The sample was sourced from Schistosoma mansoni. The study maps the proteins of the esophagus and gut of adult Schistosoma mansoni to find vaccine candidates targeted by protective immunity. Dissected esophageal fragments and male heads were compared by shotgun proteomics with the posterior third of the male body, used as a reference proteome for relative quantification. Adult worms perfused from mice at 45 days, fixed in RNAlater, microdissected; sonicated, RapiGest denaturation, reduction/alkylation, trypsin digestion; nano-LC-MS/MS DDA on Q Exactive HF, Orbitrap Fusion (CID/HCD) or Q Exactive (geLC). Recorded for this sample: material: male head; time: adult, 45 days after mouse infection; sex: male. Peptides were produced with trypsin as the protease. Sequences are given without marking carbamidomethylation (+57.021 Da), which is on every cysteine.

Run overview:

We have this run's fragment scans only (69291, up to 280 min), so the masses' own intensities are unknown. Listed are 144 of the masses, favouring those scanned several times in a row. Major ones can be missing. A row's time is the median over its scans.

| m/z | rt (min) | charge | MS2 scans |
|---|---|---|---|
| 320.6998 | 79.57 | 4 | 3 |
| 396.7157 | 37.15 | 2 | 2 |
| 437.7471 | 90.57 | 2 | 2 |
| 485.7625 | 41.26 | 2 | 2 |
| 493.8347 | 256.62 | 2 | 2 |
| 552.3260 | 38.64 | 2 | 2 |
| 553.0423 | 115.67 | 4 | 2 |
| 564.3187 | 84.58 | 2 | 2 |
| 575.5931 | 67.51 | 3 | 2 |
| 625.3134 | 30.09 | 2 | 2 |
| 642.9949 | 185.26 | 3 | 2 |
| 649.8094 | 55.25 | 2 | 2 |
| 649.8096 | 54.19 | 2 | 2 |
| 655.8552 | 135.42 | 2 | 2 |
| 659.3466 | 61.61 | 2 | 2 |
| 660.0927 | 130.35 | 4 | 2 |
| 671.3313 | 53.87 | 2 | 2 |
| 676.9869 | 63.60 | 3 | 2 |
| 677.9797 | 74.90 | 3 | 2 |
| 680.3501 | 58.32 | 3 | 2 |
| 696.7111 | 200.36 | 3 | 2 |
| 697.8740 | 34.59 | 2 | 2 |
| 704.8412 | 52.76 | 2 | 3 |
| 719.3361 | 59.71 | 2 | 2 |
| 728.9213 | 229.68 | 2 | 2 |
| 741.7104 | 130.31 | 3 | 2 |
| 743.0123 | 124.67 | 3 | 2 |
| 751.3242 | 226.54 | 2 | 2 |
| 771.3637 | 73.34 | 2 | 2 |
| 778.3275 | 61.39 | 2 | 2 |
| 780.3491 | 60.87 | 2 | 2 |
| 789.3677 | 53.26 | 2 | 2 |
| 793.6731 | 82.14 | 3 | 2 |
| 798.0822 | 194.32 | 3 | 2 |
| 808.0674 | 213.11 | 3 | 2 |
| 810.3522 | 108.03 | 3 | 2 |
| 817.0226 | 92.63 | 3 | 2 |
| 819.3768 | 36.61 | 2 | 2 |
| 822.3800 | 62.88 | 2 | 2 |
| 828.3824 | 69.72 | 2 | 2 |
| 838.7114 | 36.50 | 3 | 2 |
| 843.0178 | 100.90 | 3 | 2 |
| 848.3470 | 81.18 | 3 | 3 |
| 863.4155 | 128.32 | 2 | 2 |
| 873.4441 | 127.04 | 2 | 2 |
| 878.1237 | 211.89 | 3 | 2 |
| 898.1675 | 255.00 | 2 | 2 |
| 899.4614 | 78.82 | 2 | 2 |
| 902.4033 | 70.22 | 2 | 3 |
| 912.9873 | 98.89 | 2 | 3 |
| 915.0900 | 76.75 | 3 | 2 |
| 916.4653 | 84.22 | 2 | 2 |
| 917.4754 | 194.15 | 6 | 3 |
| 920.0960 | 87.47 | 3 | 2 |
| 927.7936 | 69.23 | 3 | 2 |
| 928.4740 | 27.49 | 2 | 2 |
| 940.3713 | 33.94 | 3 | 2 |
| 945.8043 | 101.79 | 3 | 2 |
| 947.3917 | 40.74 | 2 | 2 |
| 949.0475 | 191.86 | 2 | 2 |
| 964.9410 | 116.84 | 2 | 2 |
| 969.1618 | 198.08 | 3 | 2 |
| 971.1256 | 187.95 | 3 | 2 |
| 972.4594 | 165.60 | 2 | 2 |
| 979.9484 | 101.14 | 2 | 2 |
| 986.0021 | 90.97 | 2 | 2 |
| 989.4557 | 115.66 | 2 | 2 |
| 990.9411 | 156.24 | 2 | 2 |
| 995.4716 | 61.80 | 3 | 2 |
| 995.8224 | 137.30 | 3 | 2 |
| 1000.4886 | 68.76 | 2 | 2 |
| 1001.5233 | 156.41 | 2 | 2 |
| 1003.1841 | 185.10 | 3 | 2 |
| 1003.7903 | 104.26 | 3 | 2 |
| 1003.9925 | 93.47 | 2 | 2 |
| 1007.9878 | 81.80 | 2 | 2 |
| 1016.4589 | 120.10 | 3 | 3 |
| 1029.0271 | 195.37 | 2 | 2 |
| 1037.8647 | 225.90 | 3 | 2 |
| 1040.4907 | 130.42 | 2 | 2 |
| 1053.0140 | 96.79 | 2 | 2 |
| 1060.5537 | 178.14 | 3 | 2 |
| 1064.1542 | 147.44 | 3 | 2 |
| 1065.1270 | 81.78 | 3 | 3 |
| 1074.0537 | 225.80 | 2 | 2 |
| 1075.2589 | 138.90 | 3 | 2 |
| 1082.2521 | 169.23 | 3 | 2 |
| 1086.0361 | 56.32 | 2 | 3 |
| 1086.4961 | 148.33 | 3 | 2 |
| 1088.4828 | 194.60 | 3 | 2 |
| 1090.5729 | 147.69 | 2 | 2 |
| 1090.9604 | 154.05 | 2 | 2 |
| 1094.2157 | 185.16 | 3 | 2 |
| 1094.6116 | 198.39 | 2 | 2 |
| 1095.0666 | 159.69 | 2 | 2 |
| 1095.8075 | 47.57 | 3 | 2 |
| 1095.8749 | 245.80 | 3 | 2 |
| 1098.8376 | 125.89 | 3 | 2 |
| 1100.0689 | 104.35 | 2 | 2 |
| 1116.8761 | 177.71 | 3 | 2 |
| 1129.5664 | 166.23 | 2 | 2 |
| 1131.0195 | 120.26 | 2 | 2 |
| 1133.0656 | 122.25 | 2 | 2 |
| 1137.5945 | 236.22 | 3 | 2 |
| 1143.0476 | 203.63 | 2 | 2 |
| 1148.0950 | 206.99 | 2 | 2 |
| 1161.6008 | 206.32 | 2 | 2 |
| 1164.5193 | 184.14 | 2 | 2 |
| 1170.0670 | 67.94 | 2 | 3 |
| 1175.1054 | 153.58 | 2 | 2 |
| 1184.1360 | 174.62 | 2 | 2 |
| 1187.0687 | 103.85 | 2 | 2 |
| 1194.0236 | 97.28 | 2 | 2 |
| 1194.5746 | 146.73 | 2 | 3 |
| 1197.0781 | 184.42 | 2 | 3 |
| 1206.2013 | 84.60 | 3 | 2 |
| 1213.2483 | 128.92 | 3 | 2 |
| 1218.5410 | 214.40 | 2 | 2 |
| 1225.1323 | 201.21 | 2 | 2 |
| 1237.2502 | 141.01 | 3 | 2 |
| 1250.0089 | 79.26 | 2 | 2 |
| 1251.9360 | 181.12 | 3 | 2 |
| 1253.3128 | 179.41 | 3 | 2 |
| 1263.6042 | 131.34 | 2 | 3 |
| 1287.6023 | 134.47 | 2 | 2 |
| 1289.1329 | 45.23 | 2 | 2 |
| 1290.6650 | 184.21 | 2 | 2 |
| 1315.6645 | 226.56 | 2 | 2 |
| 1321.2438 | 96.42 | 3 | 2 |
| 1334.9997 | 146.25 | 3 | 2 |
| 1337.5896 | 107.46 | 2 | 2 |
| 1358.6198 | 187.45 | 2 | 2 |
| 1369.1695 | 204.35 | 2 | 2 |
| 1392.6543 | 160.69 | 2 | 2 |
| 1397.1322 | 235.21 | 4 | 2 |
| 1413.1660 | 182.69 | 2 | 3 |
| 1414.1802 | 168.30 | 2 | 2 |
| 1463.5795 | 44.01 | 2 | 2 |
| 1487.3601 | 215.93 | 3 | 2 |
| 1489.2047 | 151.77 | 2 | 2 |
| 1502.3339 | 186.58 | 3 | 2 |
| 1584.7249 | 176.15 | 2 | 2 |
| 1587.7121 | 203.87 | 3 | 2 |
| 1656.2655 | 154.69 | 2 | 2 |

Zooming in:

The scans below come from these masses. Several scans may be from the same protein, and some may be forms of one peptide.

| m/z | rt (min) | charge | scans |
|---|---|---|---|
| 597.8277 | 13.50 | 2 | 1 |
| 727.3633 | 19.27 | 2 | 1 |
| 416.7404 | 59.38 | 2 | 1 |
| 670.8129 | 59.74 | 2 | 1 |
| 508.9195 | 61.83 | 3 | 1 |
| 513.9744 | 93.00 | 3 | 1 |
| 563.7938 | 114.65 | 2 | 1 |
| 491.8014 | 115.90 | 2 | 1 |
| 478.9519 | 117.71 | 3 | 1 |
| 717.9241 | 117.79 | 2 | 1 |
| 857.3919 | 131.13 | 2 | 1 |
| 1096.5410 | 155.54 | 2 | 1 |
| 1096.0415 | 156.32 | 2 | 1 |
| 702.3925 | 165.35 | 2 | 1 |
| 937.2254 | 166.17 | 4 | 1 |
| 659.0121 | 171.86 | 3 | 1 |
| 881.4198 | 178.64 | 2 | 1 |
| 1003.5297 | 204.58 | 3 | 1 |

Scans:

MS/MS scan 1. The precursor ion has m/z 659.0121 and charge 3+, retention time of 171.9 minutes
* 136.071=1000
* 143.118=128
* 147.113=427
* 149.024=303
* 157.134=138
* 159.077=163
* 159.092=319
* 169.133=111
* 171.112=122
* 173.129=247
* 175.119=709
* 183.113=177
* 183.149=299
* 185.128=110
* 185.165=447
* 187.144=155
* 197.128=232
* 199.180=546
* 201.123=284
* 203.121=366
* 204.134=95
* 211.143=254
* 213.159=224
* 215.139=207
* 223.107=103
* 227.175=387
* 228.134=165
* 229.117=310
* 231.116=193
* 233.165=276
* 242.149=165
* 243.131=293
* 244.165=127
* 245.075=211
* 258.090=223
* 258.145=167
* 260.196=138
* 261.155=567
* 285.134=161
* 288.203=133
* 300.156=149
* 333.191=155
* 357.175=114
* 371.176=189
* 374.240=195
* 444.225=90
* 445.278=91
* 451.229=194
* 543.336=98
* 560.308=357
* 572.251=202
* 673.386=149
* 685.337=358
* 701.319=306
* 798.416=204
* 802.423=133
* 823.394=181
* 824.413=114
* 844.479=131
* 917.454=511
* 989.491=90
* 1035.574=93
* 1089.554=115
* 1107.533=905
Ion assignments:
147.113 y1 +K
204.134 y2 +G
261.155 y3 +G
374.240 y4 +I
445.278 y5 +A
560.308 y6 +D
673.386 y7 +I
802.423 y8 +E
917.454 y9 +D
572.251 b5
685.337 b6 +I
798.416 b7 +L
228.134 int. IGG
242.149 int. AIG
300.156 int. IDA
357.175 int. DAIG
371.176 int. PCI
Peptide matches:
1. DKAPCILFIDEIDAIGGK [0.99]
From: Afg3-like protein 2 (M41 family) (A0A3Q0KS05)

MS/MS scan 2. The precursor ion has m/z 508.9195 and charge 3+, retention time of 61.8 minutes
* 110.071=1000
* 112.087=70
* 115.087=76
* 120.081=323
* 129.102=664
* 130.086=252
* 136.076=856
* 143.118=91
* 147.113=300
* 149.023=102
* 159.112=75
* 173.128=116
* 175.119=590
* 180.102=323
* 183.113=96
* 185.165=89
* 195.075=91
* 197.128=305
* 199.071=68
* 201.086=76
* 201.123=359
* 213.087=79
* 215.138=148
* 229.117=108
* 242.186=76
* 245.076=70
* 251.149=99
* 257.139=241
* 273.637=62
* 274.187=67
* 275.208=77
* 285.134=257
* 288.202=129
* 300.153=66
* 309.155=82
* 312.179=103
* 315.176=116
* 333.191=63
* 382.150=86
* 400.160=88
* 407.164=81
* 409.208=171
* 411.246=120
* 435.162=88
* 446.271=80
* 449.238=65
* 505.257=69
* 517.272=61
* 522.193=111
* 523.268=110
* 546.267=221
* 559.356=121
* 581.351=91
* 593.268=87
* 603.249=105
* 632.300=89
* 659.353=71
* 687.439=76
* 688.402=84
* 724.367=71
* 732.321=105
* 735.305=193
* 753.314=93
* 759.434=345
Ion assignments:
147.113 y1 +K
409.208 y3 +FD
546.267 y4 +H
273.637 y4++
659.353 y5 +I
245.076 b2 +ED
753.314 b7
129.102 y1-H2O
130.086 y1-NH3
435.162 b4-H2O
522.193 b5-H2O
735.305 b7-H2O
400.160 int. HFD
110.071 H immonium
120.081 F immonium
Peptide matches:
1. EDAHSVNLIHFDK [0.99]
From: Afg3-like protein 2 (M41 family) (A0A3Q0KS05)

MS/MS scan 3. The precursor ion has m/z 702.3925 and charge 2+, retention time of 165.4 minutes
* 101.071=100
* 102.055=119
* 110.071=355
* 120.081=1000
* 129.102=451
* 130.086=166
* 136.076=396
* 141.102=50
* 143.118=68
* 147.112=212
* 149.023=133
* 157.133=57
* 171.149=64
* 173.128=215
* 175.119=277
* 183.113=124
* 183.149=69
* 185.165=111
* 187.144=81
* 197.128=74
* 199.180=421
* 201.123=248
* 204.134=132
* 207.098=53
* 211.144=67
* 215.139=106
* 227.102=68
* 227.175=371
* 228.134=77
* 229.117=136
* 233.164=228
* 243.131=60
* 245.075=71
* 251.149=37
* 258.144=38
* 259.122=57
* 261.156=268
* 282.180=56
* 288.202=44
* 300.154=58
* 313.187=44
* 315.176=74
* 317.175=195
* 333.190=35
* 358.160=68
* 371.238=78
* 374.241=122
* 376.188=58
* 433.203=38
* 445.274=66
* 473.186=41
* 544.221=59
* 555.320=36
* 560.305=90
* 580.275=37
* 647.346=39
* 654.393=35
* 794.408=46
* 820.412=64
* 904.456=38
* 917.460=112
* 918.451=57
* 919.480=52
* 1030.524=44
Relative to scan 1, this peptide measures about 571.24 Da lighter. The peaks in common include scan 1's y1, y2, y3, y5, y6 and y9. Moved by the same mass: scan 1's b7 to 227.175 (b2 here).
Ion assignments:
147.112 y1 +K
204.134 y2 +G
261.156 y3 +G
445.274 y5 +AI
560.305 y6 +D
917.460 y9 +DEI
1030.524 y10 +I
227.175 b2 +IL
374.241 b3 +F
129.102 y1-H2O
130.086 y1-NH3
199.180 a2
228.134 int. IGG
300.154 int. IDA
358.160 int. IDE
376.188 int. FID
473.186 int. DEID
102.055 E immonium
120.081 F immonium
Peptide matches:
1. ILFIDEIDAIGGK [0.99]
From: Afg3-like protein 2 (M41 family) (A0A3Q0KS05)

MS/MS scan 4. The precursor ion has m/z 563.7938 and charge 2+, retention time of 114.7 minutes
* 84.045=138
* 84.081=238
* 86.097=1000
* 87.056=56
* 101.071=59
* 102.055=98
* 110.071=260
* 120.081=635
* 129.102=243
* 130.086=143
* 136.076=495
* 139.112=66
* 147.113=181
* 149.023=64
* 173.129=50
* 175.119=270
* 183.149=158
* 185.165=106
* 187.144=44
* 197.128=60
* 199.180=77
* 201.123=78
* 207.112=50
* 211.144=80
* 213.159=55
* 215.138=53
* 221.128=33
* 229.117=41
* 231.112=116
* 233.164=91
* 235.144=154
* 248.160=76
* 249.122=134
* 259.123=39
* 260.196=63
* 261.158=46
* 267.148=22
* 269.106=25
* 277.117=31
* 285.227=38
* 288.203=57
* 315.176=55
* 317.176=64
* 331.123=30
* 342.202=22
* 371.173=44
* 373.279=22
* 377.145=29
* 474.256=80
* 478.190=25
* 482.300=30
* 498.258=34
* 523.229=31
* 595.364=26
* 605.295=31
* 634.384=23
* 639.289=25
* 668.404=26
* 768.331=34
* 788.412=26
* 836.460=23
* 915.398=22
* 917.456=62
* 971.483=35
Ion assignments:
147.113 y1 +K
260.196 y2 +L
373.279 y3 +L
634.384 y5 +NF
277.117 b2 +EF
129.102 y1-H2O
130.086 y1-NH3
102.055 a1
249.122 a2
331.123 int. TDN
377.145 int. DNF
478.190 int. FTDN
84.045 E-H2O immonium
84.081 K-NH3 immonium
86.097 L/I immonium
87.056 N immonium
120.081 F immonium
Peptide matches:
1. EFTDNFLLK [0.98]
From: Afg3-like protein 2 (M41 family) (A0A3Q0KS05)

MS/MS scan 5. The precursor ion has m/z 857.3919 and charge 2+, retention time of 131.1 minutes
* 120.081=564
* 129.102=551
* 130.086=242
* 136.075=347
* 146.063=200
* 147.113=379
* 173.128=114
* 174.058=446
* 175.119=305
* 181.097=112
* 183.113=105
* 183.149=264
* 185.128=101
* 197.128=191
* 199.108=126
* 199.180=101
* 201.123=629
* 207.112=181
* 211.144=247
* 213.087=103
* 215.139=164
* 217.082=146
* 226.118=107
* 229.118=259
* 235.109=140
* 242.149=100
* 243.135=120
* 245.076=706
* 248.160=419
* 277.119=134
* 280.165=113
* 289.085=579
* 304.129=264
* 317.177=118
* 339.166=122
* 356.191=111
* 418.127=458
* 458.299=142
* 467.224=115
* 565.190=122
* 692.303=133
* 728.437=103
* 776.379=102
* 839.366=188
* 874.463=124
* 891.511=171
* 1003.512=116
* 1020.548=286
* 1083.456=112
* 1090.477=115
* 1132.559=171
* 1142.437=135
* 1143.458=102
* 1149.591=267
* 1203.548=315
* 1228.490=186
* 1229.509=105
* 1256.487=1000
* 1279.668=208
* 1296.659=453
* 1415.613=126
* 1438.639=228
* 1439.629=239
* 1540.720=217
Ion assignments:
147.113 y1 +K
248.160 y2 +T
458.299 y4 +PL
728.437 y6 +RN
891.511 y7 +Y
1020.548 y8 +E
1149.591 y9 +E
1296.659 y10 +F
1540.720 y12 +DE
174.058 b1 +[+42.0106]-M
289.085 b2 +D
418.127 b3 +E
565.190 b4 +F
1142.437 b8
1256.487 b9 +N
129.102 y1-H2O
130.086 y1-NH3
1003.512 y8-NH3
1132.559 y9-NH3
146.063 a1
1228.490 a9
183.149 int. PL-CO
197.128 int. LT-H2O
211.144 int. PL
215.139 int. LT
217.082 int. DE-CO
245.076 int. DE
277.119 int. EF
120.081 F immonium
136.075 Y immonium
Peptide matches:
1. [+42.0106]-MDEFEEYRNPLTK [0.99]
From: Adenylosuccinate lyase (ASL, G4VQX9)

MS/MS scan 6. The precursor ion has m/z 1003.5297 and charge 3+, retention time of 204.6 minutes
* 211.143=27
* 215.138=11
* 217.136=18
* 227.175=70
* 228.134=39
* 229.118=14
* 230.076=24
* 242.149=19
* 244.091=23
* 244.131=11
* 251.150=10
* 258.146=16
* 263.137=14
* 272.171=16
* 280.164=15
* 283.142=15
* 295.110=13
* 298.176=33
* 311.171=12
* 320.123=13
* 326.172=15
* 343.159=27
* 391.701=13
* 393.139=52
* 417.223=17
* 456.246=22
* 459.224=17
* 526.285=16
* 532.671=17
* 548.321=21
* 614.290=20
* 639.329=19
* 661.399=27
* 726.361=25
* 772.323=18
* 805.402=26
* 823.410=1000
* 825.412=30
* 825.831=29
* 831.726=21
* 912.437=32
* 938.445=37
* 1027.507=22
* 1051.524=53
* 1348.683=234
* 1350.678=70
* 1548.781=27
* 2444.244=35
Ion assignments:
639.329 y5
726.361 y6 +S
823.410 y7 +P
938.445 y8 +D
1051.524 y9 +L
1348.683 y12 +PTV
227.175 b2 +LL
456.246 b4 +ND
805.402 y7-H2O
211.143 int. PI
228.134 int. LN
229.118 int. LD
230.076 int. ND
251.150 int. IH
280.164 int. PTV-H2O
295.110 int. YM
298.176 int. PTV
326.172 int. LDP
343.159 int. LND
393.139 int. NDY
526.285 int. PTVLD
548.321 int. PIHSL
661.399 int. PIHSLL
Peptide matches:
1. LLNDYYFAPIHSLLPTVLDPSYMIGR [0.90]
From: Adenylosuccinate lyase (ASL, G4VQX9)

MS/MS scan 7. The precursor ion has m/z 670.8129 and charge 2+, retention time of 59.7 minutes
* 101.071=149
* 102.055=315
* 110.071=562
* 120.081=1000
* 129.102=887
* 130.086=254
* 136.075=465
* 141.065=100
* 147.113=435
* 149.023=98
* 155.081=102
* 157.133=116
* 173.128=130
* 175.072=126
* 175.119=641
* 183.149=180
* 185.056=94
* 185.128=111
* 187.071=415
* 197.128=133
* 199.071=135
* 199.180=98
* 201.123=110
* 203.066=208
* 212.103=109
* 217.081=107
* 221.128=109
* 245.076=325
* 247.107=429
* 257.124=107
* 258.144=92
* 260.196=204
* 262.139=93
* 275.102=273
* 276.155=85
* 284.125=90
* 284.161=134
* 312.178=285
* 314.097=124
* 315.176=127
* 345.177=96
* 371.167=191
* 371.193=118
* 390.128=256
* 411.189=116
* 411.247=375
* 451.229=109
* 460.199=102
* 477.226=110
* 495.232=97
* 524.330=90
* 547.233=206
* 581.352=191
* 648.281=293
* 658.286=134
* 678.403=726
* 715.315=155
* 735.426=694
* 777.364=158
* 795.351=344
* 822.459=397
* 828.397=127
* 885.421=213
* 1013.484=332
Ion assignments:
147.113 y1 +K
276.155 y2 +E
203.066 b2 +DS
129.102 y1-H2O
130.086 y1-NH3
258.144 y2-H2O
185.056 b2-H2O
284.125 b3-H2O
175.072 a2
102.055 E immonium
120.081 F immonium
Peptide matches:
1. DSVDFGTAAAEEK picked at isotope +1 [0.45]
2. something unlisted [0.55]
From: Adenylosuccinate lyase (ASL, G4VQX9), if the peptide is right

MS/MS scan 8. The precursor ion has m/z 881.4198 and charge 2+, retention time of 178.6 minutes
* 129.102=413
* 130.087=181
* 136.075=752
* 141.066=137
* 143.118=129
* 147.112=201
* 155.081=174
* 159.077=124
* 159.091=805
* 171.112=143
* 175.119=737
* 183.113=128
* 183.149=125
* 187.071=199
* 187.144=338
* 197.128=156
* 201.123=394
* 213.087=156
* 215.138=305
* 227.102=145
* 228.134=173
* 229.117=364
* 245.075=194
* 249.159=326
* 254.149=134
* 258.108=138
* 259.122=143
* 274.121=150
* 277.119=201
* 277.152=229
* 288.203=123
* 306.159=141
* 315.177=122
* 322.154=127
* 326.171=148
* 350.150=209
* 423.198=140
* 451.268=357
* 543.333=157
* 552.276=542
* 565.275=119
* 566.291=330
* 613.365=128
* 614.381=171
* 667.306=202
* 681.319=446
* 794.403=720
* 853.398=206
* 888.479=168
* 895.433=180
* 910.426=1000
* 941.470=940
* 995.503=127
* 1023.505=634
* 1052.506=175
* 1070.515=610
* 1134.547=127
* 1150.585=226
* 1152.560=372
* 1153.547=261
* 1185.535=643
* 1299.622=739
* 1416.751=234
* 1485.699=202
Ion assignments:
175.119 y1 +R
552.276 y4 +TFE
667.306 y5 +D
853.398 y7 +SV
910.426 y8 +G
1023.505 y9 +I
1152.560 y10 +E
1299.622 y11 +F
1485.699 y12 +W
277.152 b2 +IY
1134.547 y10-H2O
249.159 a2
136.075 Y immonium
159.091 W immonium
Peptide matches:
1. IYWFEIGSVDTFER [0.90]
From: Afg3-like protein 2 (M41 family) (A0A3Q0KS05)

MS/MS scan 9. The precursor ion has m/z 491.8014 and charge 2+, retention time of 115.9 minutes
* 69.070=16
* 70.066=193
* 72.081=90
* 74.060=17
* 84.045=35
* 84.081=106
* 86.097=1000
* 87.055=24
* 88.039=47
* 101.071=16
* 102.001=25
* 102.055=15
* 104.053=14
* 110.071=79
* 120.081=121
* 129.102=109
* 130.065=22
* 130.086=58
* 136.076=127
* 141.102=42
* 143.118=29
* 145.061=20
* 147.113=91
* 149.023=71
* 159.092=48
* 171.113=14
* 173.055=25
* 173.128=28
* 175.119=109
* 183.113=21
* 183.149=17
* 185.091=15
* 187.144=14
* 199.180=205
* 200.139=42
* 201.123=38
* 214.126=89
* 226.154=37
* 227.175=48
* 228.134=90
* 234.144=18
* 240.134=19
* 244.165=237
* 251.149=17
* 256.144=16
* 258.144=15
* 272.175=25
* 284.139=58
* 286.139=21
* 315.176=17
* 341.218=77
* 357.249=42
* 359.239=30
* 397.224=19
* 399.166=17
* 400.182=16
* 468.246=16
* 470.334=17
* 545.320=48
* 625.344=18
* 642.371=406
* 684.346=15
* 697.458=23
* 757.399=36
Ion assignments:
147.113 y1 +K
244.165 y2 +P
357.249 y3 +L
470.334 y4 +L
697.458 y6 +NI
173.055 b2 +DG
286.139 b3 +L
400.182 b4 +N
129.102 y1-H2O
130.086 y1-NH3
226.154 y2-H2O
88.039 a1
145.061 a2
258.144 a3
143.118 int. GL-CO
171.113 int. GL
199.180 int. IL-CO
200.139 int. LN-CO
227.175 int. IL
228.134 int. LN
341.218 int. LNI
70.066 P immonium
84.081 K-NH3 immonium
86.097 L/I immonium
87.055 N immonium
Peptide matches:
1. DGLNILLPK [0.99]
From: Adenylosuccinate lyase (ASL, G4VQX9)

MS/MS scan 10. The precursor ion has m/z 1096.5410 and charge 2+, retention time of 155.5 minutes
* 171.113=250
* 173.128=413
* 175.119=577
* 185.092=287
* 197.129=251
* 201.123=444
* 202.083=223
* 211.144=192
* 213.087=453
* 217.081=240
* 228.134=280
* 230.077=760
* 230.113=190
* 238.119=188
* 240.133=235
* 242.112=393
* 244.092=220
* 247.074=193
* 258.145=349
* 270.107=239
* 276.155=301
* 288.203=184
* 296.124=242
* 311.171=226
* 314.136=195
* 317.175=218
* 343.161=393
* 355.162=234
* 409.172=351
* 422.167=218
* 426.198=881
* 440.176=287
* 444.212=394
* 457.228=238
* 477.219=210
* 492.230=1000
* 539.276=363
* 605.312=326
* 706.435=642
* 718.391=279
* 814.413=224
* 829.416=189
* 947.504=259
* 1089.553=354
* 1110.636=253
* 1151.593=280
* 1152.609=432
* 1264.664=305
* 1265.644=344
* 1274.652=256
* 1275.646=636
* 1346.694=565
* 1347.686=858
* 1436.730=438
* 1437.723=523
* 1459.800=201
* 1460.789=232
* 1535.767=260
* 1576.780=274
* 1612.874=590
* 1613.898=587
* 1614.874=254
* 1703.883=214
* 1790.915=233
Ion assignments:
175.119 y1 +R
1089.553 y10
1275.646 y12 +SV
1346.694 y13 +A
814.413 y16-H2O++
238.119 b3-H2O
171.113 a2
228.134 a3
1347.686 y13 M+1
Peptide matches:
1. TPGFSGADIASVCN[+0.9840]EAALIAAR [0.45]
2. LNSSSENEALLREEMSNLR [0.15]
3. something unlisted [0.40]
The fragments do not clearly separate these candidates.
From: Afg3-like protein 2 (M41 family) (A0A3Q0KS05), if the peptide is right

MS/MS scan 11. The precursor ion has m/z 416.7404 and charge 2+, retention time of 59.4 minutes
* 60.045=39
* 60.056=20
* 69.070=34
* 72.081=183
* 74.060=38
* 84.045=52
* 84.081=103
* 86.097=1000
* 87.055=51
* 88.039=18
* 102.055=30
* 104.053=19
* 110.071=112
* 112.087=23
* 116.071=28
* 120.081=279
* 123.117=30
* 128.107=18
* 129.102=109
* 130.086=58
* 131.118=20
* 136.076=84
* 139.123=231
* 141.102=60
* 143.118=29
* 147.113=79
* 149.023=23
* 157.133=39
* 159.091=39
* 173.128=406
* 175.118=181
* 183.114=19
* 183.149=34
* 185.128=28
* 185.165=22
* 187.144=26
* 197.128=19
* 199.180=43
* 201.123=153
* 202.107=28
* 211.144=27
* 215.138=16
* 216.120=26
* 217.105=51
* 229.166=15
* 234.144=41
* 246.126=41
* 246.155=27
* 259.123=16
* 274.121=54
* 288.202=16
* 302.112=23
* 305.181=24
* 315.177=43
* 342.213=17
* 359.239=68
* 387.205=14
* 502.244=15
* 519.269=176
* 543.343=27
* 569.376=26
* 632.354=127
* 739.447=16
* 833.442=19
Ion assignments:
175.118 y1 +R
246.155 y2 +A
359.239 y3 +L
519.269 y4 +C
632.354 y5 +I
201.123 b2 +SL
342.213 y3-NH3
502.244 y4-NH3
183.114 b2-H2O
60.045 a1
173.128 a2
157.133 int. LA-CO
185.128 int. LA
246.126 int. IC-CO
274.121 int. IC
387.205 int. LIC
86.097 L/I immonium
112.087 R-NH3 immonium
Peptide matches:
1. SLICLAR [0.95]
From: Adenylosuccinate lyase (ASL, G4VQX9)

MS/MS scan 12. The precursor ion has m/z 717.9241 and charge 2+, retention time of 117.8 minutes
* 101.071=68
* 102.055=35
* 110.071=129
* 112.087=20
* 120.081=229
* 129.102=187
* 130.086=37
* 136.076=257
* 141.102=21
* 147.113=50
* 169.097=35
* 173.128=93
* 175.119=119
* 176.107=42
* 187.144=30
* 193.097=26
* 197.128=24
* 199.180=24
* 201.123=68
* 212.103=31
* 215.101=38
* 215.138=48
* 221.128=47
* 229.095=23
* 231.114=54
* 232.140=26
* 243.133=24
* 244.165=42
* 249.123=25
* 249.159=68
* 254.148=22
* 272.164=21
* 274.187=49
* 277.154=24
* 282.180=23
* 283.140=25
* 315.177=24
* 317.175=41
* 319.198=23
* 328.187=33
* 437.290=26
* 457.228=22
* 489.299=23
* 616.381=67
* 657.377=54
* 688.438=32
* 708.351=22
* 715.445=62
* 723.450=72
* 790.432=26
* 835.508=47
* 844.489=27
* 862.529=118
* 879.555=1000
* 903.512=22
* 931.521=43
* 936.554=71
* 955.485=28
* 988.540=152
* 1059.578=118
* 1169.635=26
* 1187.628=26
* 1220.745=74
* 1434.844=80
Ion assignments:
175.119 y1 +R
232.140 y2 +G
879.555 y8
1220.745 y11 +ILD
215.101 b2 +VD
328.187 b3 +I
862.529 y8-NH3
1434.844 precursor
282.180 int. PAL
457.228 int. DILD
112.087 R-NH3 immonium
Peptide matches:
1. VDILDPALLRPGR [0.90]
From: Afg3-like protein 2 (M41 family) (A0A3Q0KS05)

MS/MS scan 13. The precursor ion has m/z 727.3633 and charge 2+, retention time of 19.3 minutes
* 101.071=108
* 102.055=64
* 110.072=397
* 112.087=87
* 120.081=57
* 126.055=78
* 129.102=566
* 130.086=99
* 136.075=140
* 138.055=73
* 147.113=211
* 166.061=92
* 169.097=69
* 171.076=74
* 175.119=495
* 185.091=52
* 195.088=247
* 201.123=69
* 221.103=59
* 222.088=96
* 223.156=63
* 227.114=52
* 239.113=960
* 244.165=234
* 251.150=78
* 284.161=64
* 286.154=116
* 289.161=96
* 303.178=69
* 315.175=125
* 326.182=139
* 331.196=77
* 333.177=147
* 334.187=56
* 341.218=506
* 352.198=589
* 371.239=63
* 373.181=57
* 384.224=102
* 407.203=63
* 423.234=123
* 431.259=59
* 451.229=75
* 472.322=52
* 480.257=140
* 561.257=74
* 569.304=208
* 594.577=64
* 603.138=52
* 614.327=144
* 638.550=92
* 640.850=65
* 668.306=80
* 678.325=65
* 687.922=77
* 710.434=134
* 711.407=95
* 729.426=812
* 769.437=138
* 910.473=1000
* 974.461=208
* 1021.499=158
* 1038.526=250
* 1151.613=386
Ion assignments:
175.119 y1 +R
678.325 y6
974.461 y9 +PAQ
239.113 b2 +TH
352.198 b3 +L
480.257 b4 +Q
315.175 y3-CH4SO
614.327 y6-CH4SO
910.473 y9-CH4SO
1038.526 y10-CH4SO
1151.613 y11-CH4SO
221.103 b2-H2O
334.187 b3-H2O
101.071 Q immonium
110.072 H immonium
112.087 R-NH3 immonium
Peptide matches:
1. THLQPAQPTTM[+15.9949]GR [0.90]
From: Adenylosuccinate lyase (ASL, G4VQX9)

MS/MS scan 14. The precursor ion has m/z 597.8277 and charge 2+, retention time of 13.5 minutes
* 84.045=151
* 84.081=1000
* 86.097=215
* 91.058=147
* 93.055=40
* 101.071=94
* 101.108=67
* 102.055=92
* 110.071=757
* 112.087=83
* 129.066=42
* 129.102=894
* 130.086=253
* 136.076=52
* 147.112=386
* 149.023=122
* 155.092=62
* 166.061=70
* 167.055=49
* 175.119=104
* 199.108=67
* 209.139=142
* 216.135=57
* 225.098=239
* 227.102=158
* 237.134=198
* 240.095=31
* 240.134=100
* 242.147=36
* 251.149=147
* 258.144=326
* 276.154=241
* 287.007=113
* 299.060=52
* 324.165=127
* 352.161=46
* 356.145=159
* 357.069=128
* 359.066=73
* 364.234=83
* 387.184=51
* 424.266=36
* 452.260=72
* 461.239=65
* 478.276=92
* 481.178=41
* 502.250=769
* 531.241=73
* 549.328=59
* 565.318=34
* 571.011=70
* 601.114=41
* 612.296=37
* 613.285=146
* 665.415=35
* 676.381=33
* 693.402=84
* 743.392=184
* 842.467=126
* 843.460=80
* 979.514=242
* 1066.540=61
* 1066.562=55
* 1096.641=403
Ion assignments:
147.112 y1 +K
276.154 y2 +E
502.250 y4 +PE
743.392 y6 +LQ
842.467 y7 +V
979.514 y8 +H
1066.562 y9 +S
216.135 b2 +KS
452.260 b4 +HV
693.402 b6 +LQ
129.102 y1-H2O
130.086 y1-NH3
258.144 y2-H2O
387.184 y3-H2O
612.296 y5-H2O
613.285 y5-NH3
199.108 b2-NH3
676.381 b6-NH3
101.108 a1
424.266 a4
209.139 int. HV-CO
225.098 int. SH
227.102 int. PE
237.134 int. HV
242.147 int. LQ
324.165 int. SHV
356.145 int. PEE
478.276 int. HVLQ
84.045 E-H2O immonium
84.081 K-NH3 immonium
86.097 L/I immonium
101.071 Q immonium
102.055 E immonium
110.071 H immonium
Peptide matches:
1. KSHVLQPEEK [0.99]
From: Afg3-like protein 2 (M41 family) (A0A3Q0KS05)

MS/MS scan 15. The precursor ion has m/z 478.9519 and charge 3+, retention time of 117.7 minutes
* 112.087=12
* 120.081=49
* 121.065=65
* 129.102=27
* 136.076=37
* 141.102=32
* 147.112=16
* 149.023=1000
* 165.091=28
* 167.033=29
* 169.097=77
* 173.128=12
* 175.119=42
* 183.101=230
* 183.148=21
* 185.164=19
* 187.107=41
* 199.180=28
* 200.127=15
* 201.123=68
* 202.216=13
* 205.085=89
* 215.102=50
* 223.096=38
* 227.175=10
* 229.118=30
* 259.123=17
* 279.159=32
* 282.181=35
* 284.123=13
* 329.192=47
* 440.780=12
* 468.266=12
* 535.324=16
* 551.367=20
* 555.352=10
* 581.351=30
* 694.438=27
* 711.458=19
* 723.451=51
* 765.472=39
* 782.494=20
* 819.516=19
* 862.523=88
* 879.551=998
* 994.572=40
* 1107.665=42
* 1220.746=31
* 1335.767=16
Same neutral mass as scan 12, at another charge and at about the same time. The peaks in common include that scan's b2, y1, y8 and y11.
Ion assignments:
175.119 y1 +R
329.192 y3 +PG
711.458 y6 +LLR
782.494 y7 +A
879.551 y8 +P
994.572 y9 +D
1107.665 y10 +L
1220.746 y11 +I
1335.767 y12 +D
215.102 b2 +VD
468.266 y4-NH3
581.351 y5-NH3
694.438 y6-NH3
765.472 y7-NH3
862.523 y8-NH3
187.107 a2
141.102 int. PA-CO
169.097 int. PA
199.180 int. IL-CO
201.123 int. DI-CO
227.175 int. IL
229.118 int. DI
282.181 int. PAL
284.123 int. DPA
551.367 int. PALLR
112.087 R-NH3 immonium
Peptide matches:
1. VDILDPALLRPGR [0.99]
From: Afg3-like protein 2 (M41 family) (A0A3Q0KS05)

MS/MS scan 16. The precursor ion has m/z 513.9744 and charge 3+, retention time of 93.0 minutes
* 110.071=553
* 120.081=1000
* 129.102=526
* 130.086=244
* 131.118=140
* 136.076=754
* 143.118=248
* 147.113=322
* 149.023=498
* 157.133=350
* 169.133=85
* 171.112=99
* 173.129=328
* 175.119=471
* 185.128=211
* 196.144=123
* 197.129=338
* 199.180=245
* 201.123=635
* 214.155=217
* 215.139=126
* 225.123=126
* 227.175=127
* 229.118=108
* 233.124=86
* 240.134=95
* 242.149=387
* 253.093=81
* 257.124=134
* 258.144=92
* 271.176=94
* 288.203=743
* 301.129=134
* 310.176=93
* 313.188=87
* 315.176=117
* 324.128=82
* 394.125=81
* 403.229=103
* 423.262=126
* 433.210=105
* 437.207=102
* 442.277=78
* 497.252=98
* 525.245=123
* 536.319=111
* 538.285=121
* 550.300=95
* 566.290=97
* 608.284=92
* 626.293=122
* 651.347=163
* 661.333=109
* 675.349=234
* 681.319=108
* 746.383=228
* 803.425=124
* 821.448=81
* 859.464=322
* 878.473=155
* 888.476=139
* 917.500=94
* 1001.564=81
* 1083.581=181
Ion assignments:
147.113 y1 +K
888.476 y7
1001.564 y8 +L
185.128 b2 +LA
129.102 y1-H2O
130.086 y1-NH3
258.144 y2-NH3
157.133 a2
Peptide matches:
1. LALQLLDKEQLQK [0.90]
From: Afg3-like protein 2 (M41 family) (A0A3Q0KS05)

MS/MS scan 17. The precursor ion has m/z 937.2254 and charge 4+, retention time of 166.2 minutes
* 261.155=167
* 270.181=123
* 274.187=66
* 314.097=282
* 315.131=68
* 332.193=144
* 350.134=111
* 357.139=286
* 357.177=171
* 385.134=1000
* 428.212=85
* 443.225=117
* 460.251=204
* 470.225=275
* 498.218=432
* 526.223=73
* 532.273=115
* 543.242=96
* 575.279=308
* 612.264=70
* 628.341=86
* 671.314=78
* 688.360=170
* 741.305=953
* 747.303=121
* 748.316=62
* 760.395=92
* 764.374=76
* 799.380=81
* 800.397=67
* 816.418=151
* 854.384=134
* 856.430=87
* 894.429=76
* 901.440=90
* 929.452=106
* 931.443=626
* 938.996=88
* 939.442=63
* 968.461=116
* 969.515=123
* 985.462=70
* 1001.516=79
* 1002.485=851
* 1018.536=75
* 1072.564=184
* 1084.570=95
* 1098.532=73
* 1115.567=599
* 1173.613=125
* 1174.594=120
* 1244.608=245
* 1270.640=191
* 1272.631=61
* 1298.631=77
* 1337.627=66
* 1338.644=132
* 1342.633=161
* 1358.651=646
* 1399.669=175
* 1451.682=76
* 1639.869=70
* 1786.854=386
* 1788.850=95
Ion assignments:
274.187 y2 +VR
532.273 y4 +EE
1001.516 y8
1072.564 y9 +A
1173.613 y10 +T
1786.854 y15
270.181 b3 +VGL
856.430 y7-NH3
Peptide matches:
1. VGLLSFDLPQQGDM[+15.9949]VLTKPYSEHTAQIIDEEVR picked at isotope +1 [0.75]
2. VGLLSFDLPQQ[+0.9840]GDM[+15.9949]VLTKPYSEHTAQIIDEEVR [0.15]
3. something unlisted [0.10]
Either deamidation, or the instrument picked a heavier isotope.
From: Afg3-like protein 2 (M41 family) (A0A3Q0KS05)

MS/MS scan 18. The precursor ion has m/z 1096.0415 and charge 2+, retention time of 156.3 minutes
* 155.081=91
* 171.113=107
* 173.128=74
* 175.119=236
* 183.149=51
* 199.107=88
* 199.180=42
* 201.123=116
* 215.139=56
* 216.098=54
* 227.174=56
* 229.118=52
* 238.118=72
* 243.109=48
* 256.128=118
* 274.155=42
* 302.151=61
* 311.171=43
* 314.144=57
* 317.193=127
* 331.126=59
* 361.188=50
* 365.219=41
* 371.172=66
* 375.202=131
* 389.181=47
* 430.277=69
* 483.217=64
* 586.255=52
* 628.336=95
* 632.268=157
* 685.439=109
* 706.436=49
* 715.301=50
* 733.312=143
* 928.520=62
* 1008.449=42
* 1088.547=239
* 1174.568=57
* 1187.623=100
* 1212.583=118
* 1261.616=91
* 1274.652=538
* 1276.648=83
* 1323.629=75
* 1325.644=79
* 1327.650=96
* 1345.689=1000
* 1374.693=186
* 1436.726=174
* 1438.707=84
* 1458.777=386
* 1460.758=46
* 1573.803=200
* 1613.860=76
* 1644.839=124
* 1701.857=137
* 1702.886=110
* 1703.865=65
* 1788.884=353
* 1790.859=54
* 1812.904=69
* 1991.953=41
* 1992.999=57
Ion assignments:
175.119 y1 +R
317.193 y3 +AA
430.277 y4 +I
685.439 y7 +AAL
928.520 y9 +NE
1088.547 y10 +C
1187.623 y11 +V
1274.652 y12 +S
1345.689 y13 +A
1458.777 y14 +I
1573.803 y15 +D
1644.839 y16 +A
1701.857 y17 +G
1788.884 y18 +S
1992.999 y20 +GF
199.107 b2 +TP
256.128 b3 +G
733.312 b8
238.118 b3-H2O
715.301 b8-H2O
171.113 a2
155.081 int. PG
199.180 int. LI-CO
201.123 int. DI-CO
216.098 int. SGA
227.174 int. LI
229.118 int. DI
302.151 int. PGF
331.126 int. SGAD
389.181 int. PGFS
Peptide matches:
1. TPGFSGADIASVCNEAALIAAR [0.99]
From: Afg3-like protein 2 (M41 family) (A0A3Q0KS05)

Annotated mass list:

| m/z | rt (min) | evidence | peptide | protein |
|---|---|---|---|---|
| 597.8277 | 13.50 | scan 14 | KSHVLQPEEK | Afg3-like protein 2 (M41 family) (A0A3Q0KS05) |
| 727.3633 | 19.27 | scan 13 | THLQPAQPTTM[+15.9949]GR | ASL |
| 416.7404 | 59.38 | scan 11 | SLICLAR | ASL |
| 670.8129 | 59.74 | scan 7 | DSVDFGTAAAEEK picked at isotope +1 (only a guess) | ASL, if the peptide is right |
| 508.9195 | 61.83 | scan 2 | EDAHSVNLIHFDK | Afg3-like protein 2 (M41 family) (A0A3Q0KS05) |
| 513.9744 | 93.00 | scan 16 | LALQLLDKEQLQK | Afg3-like protein 2 (M41 family) (A0A3Q0KS05) |
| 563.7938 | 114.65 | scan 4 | EFTDNFLLK | Afg3-like protein 2 (M41 family) (A0A3Q0KS05) |
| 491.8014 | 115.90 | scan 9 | DGLNILLPK | ASL |
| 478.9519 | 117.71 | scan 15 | VDILDPALLRPGR | Afg3-like protein 2 (M41 family) (A0A3Q0KS05) |
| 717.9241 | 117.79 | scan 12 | VDILDPALLRPGR | Afg3-like protein 2 (M41 family) (A0A3Q0KS05) |
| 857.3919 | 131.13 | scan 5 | [+42.0106]-MDEFEEYRNPLTK | ASL |
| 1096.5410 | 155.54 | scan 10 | TPGFSGADIASVCN[+0.9840]EAALIAAR (only a guess) | Afg3-like protein 2 (M41 family) (A0A3Q0KS05), if the peptide is right |
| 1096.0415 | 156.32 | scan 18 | TPGFSGADIASVCNEAALIAAR | Afg3-like protein 2 (M41 family) (A0A3Q0KS05) |
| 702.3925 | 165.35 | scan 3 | ILFIDEIDAIGGK | Afg3-like protein 2 (M41 family) (A0A3Q0KS05) |
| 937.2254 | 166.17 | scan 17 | VGLLSFDLPQQGDM[+15.9949]VLTKPYSEHTAQIIDEEVR picked at isotope +1 (uncertain) | Afg3-like protein 2 (M41 family) (A0A3Q0KS05) |
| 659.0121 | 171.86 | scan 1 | DKAPCILFIDEIDAIGGK | Afg3-like protein 2 (M41 family) (A0A3Q0KS05) |
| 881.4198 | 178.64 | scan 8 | IYWFEIGSVDTFER | Afg3-like protein 2 (M41 family) (A0A3Q0KS05) |
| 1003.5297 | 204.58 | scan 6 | LLNDYYFAPIHSLLPTVLDPSYMIGR | ASL |

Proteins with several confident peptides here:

- Scans 1, 2, 3, 4, 8, 12, 14, 15, 16, 17 and 18: 10 peptides of Afg3-like protein 2 (M41 family) (A0A3Q0KS05). These scans cover residues 113-121, 157-170, 345-362, 402-414, 457-491, 503-512, 614-646 and 670-682 of its 733 residues. Scan 10 may belong here too.
- Scans 5, 6, 9, 11 and 13: 5 peptides of Adenylosuccinate lyase (ASL, G4VQX9). These scans cover residues 1-13, 120-128, 145-164 and 423-448 of its 480 residues. Scan 7 may belong here too.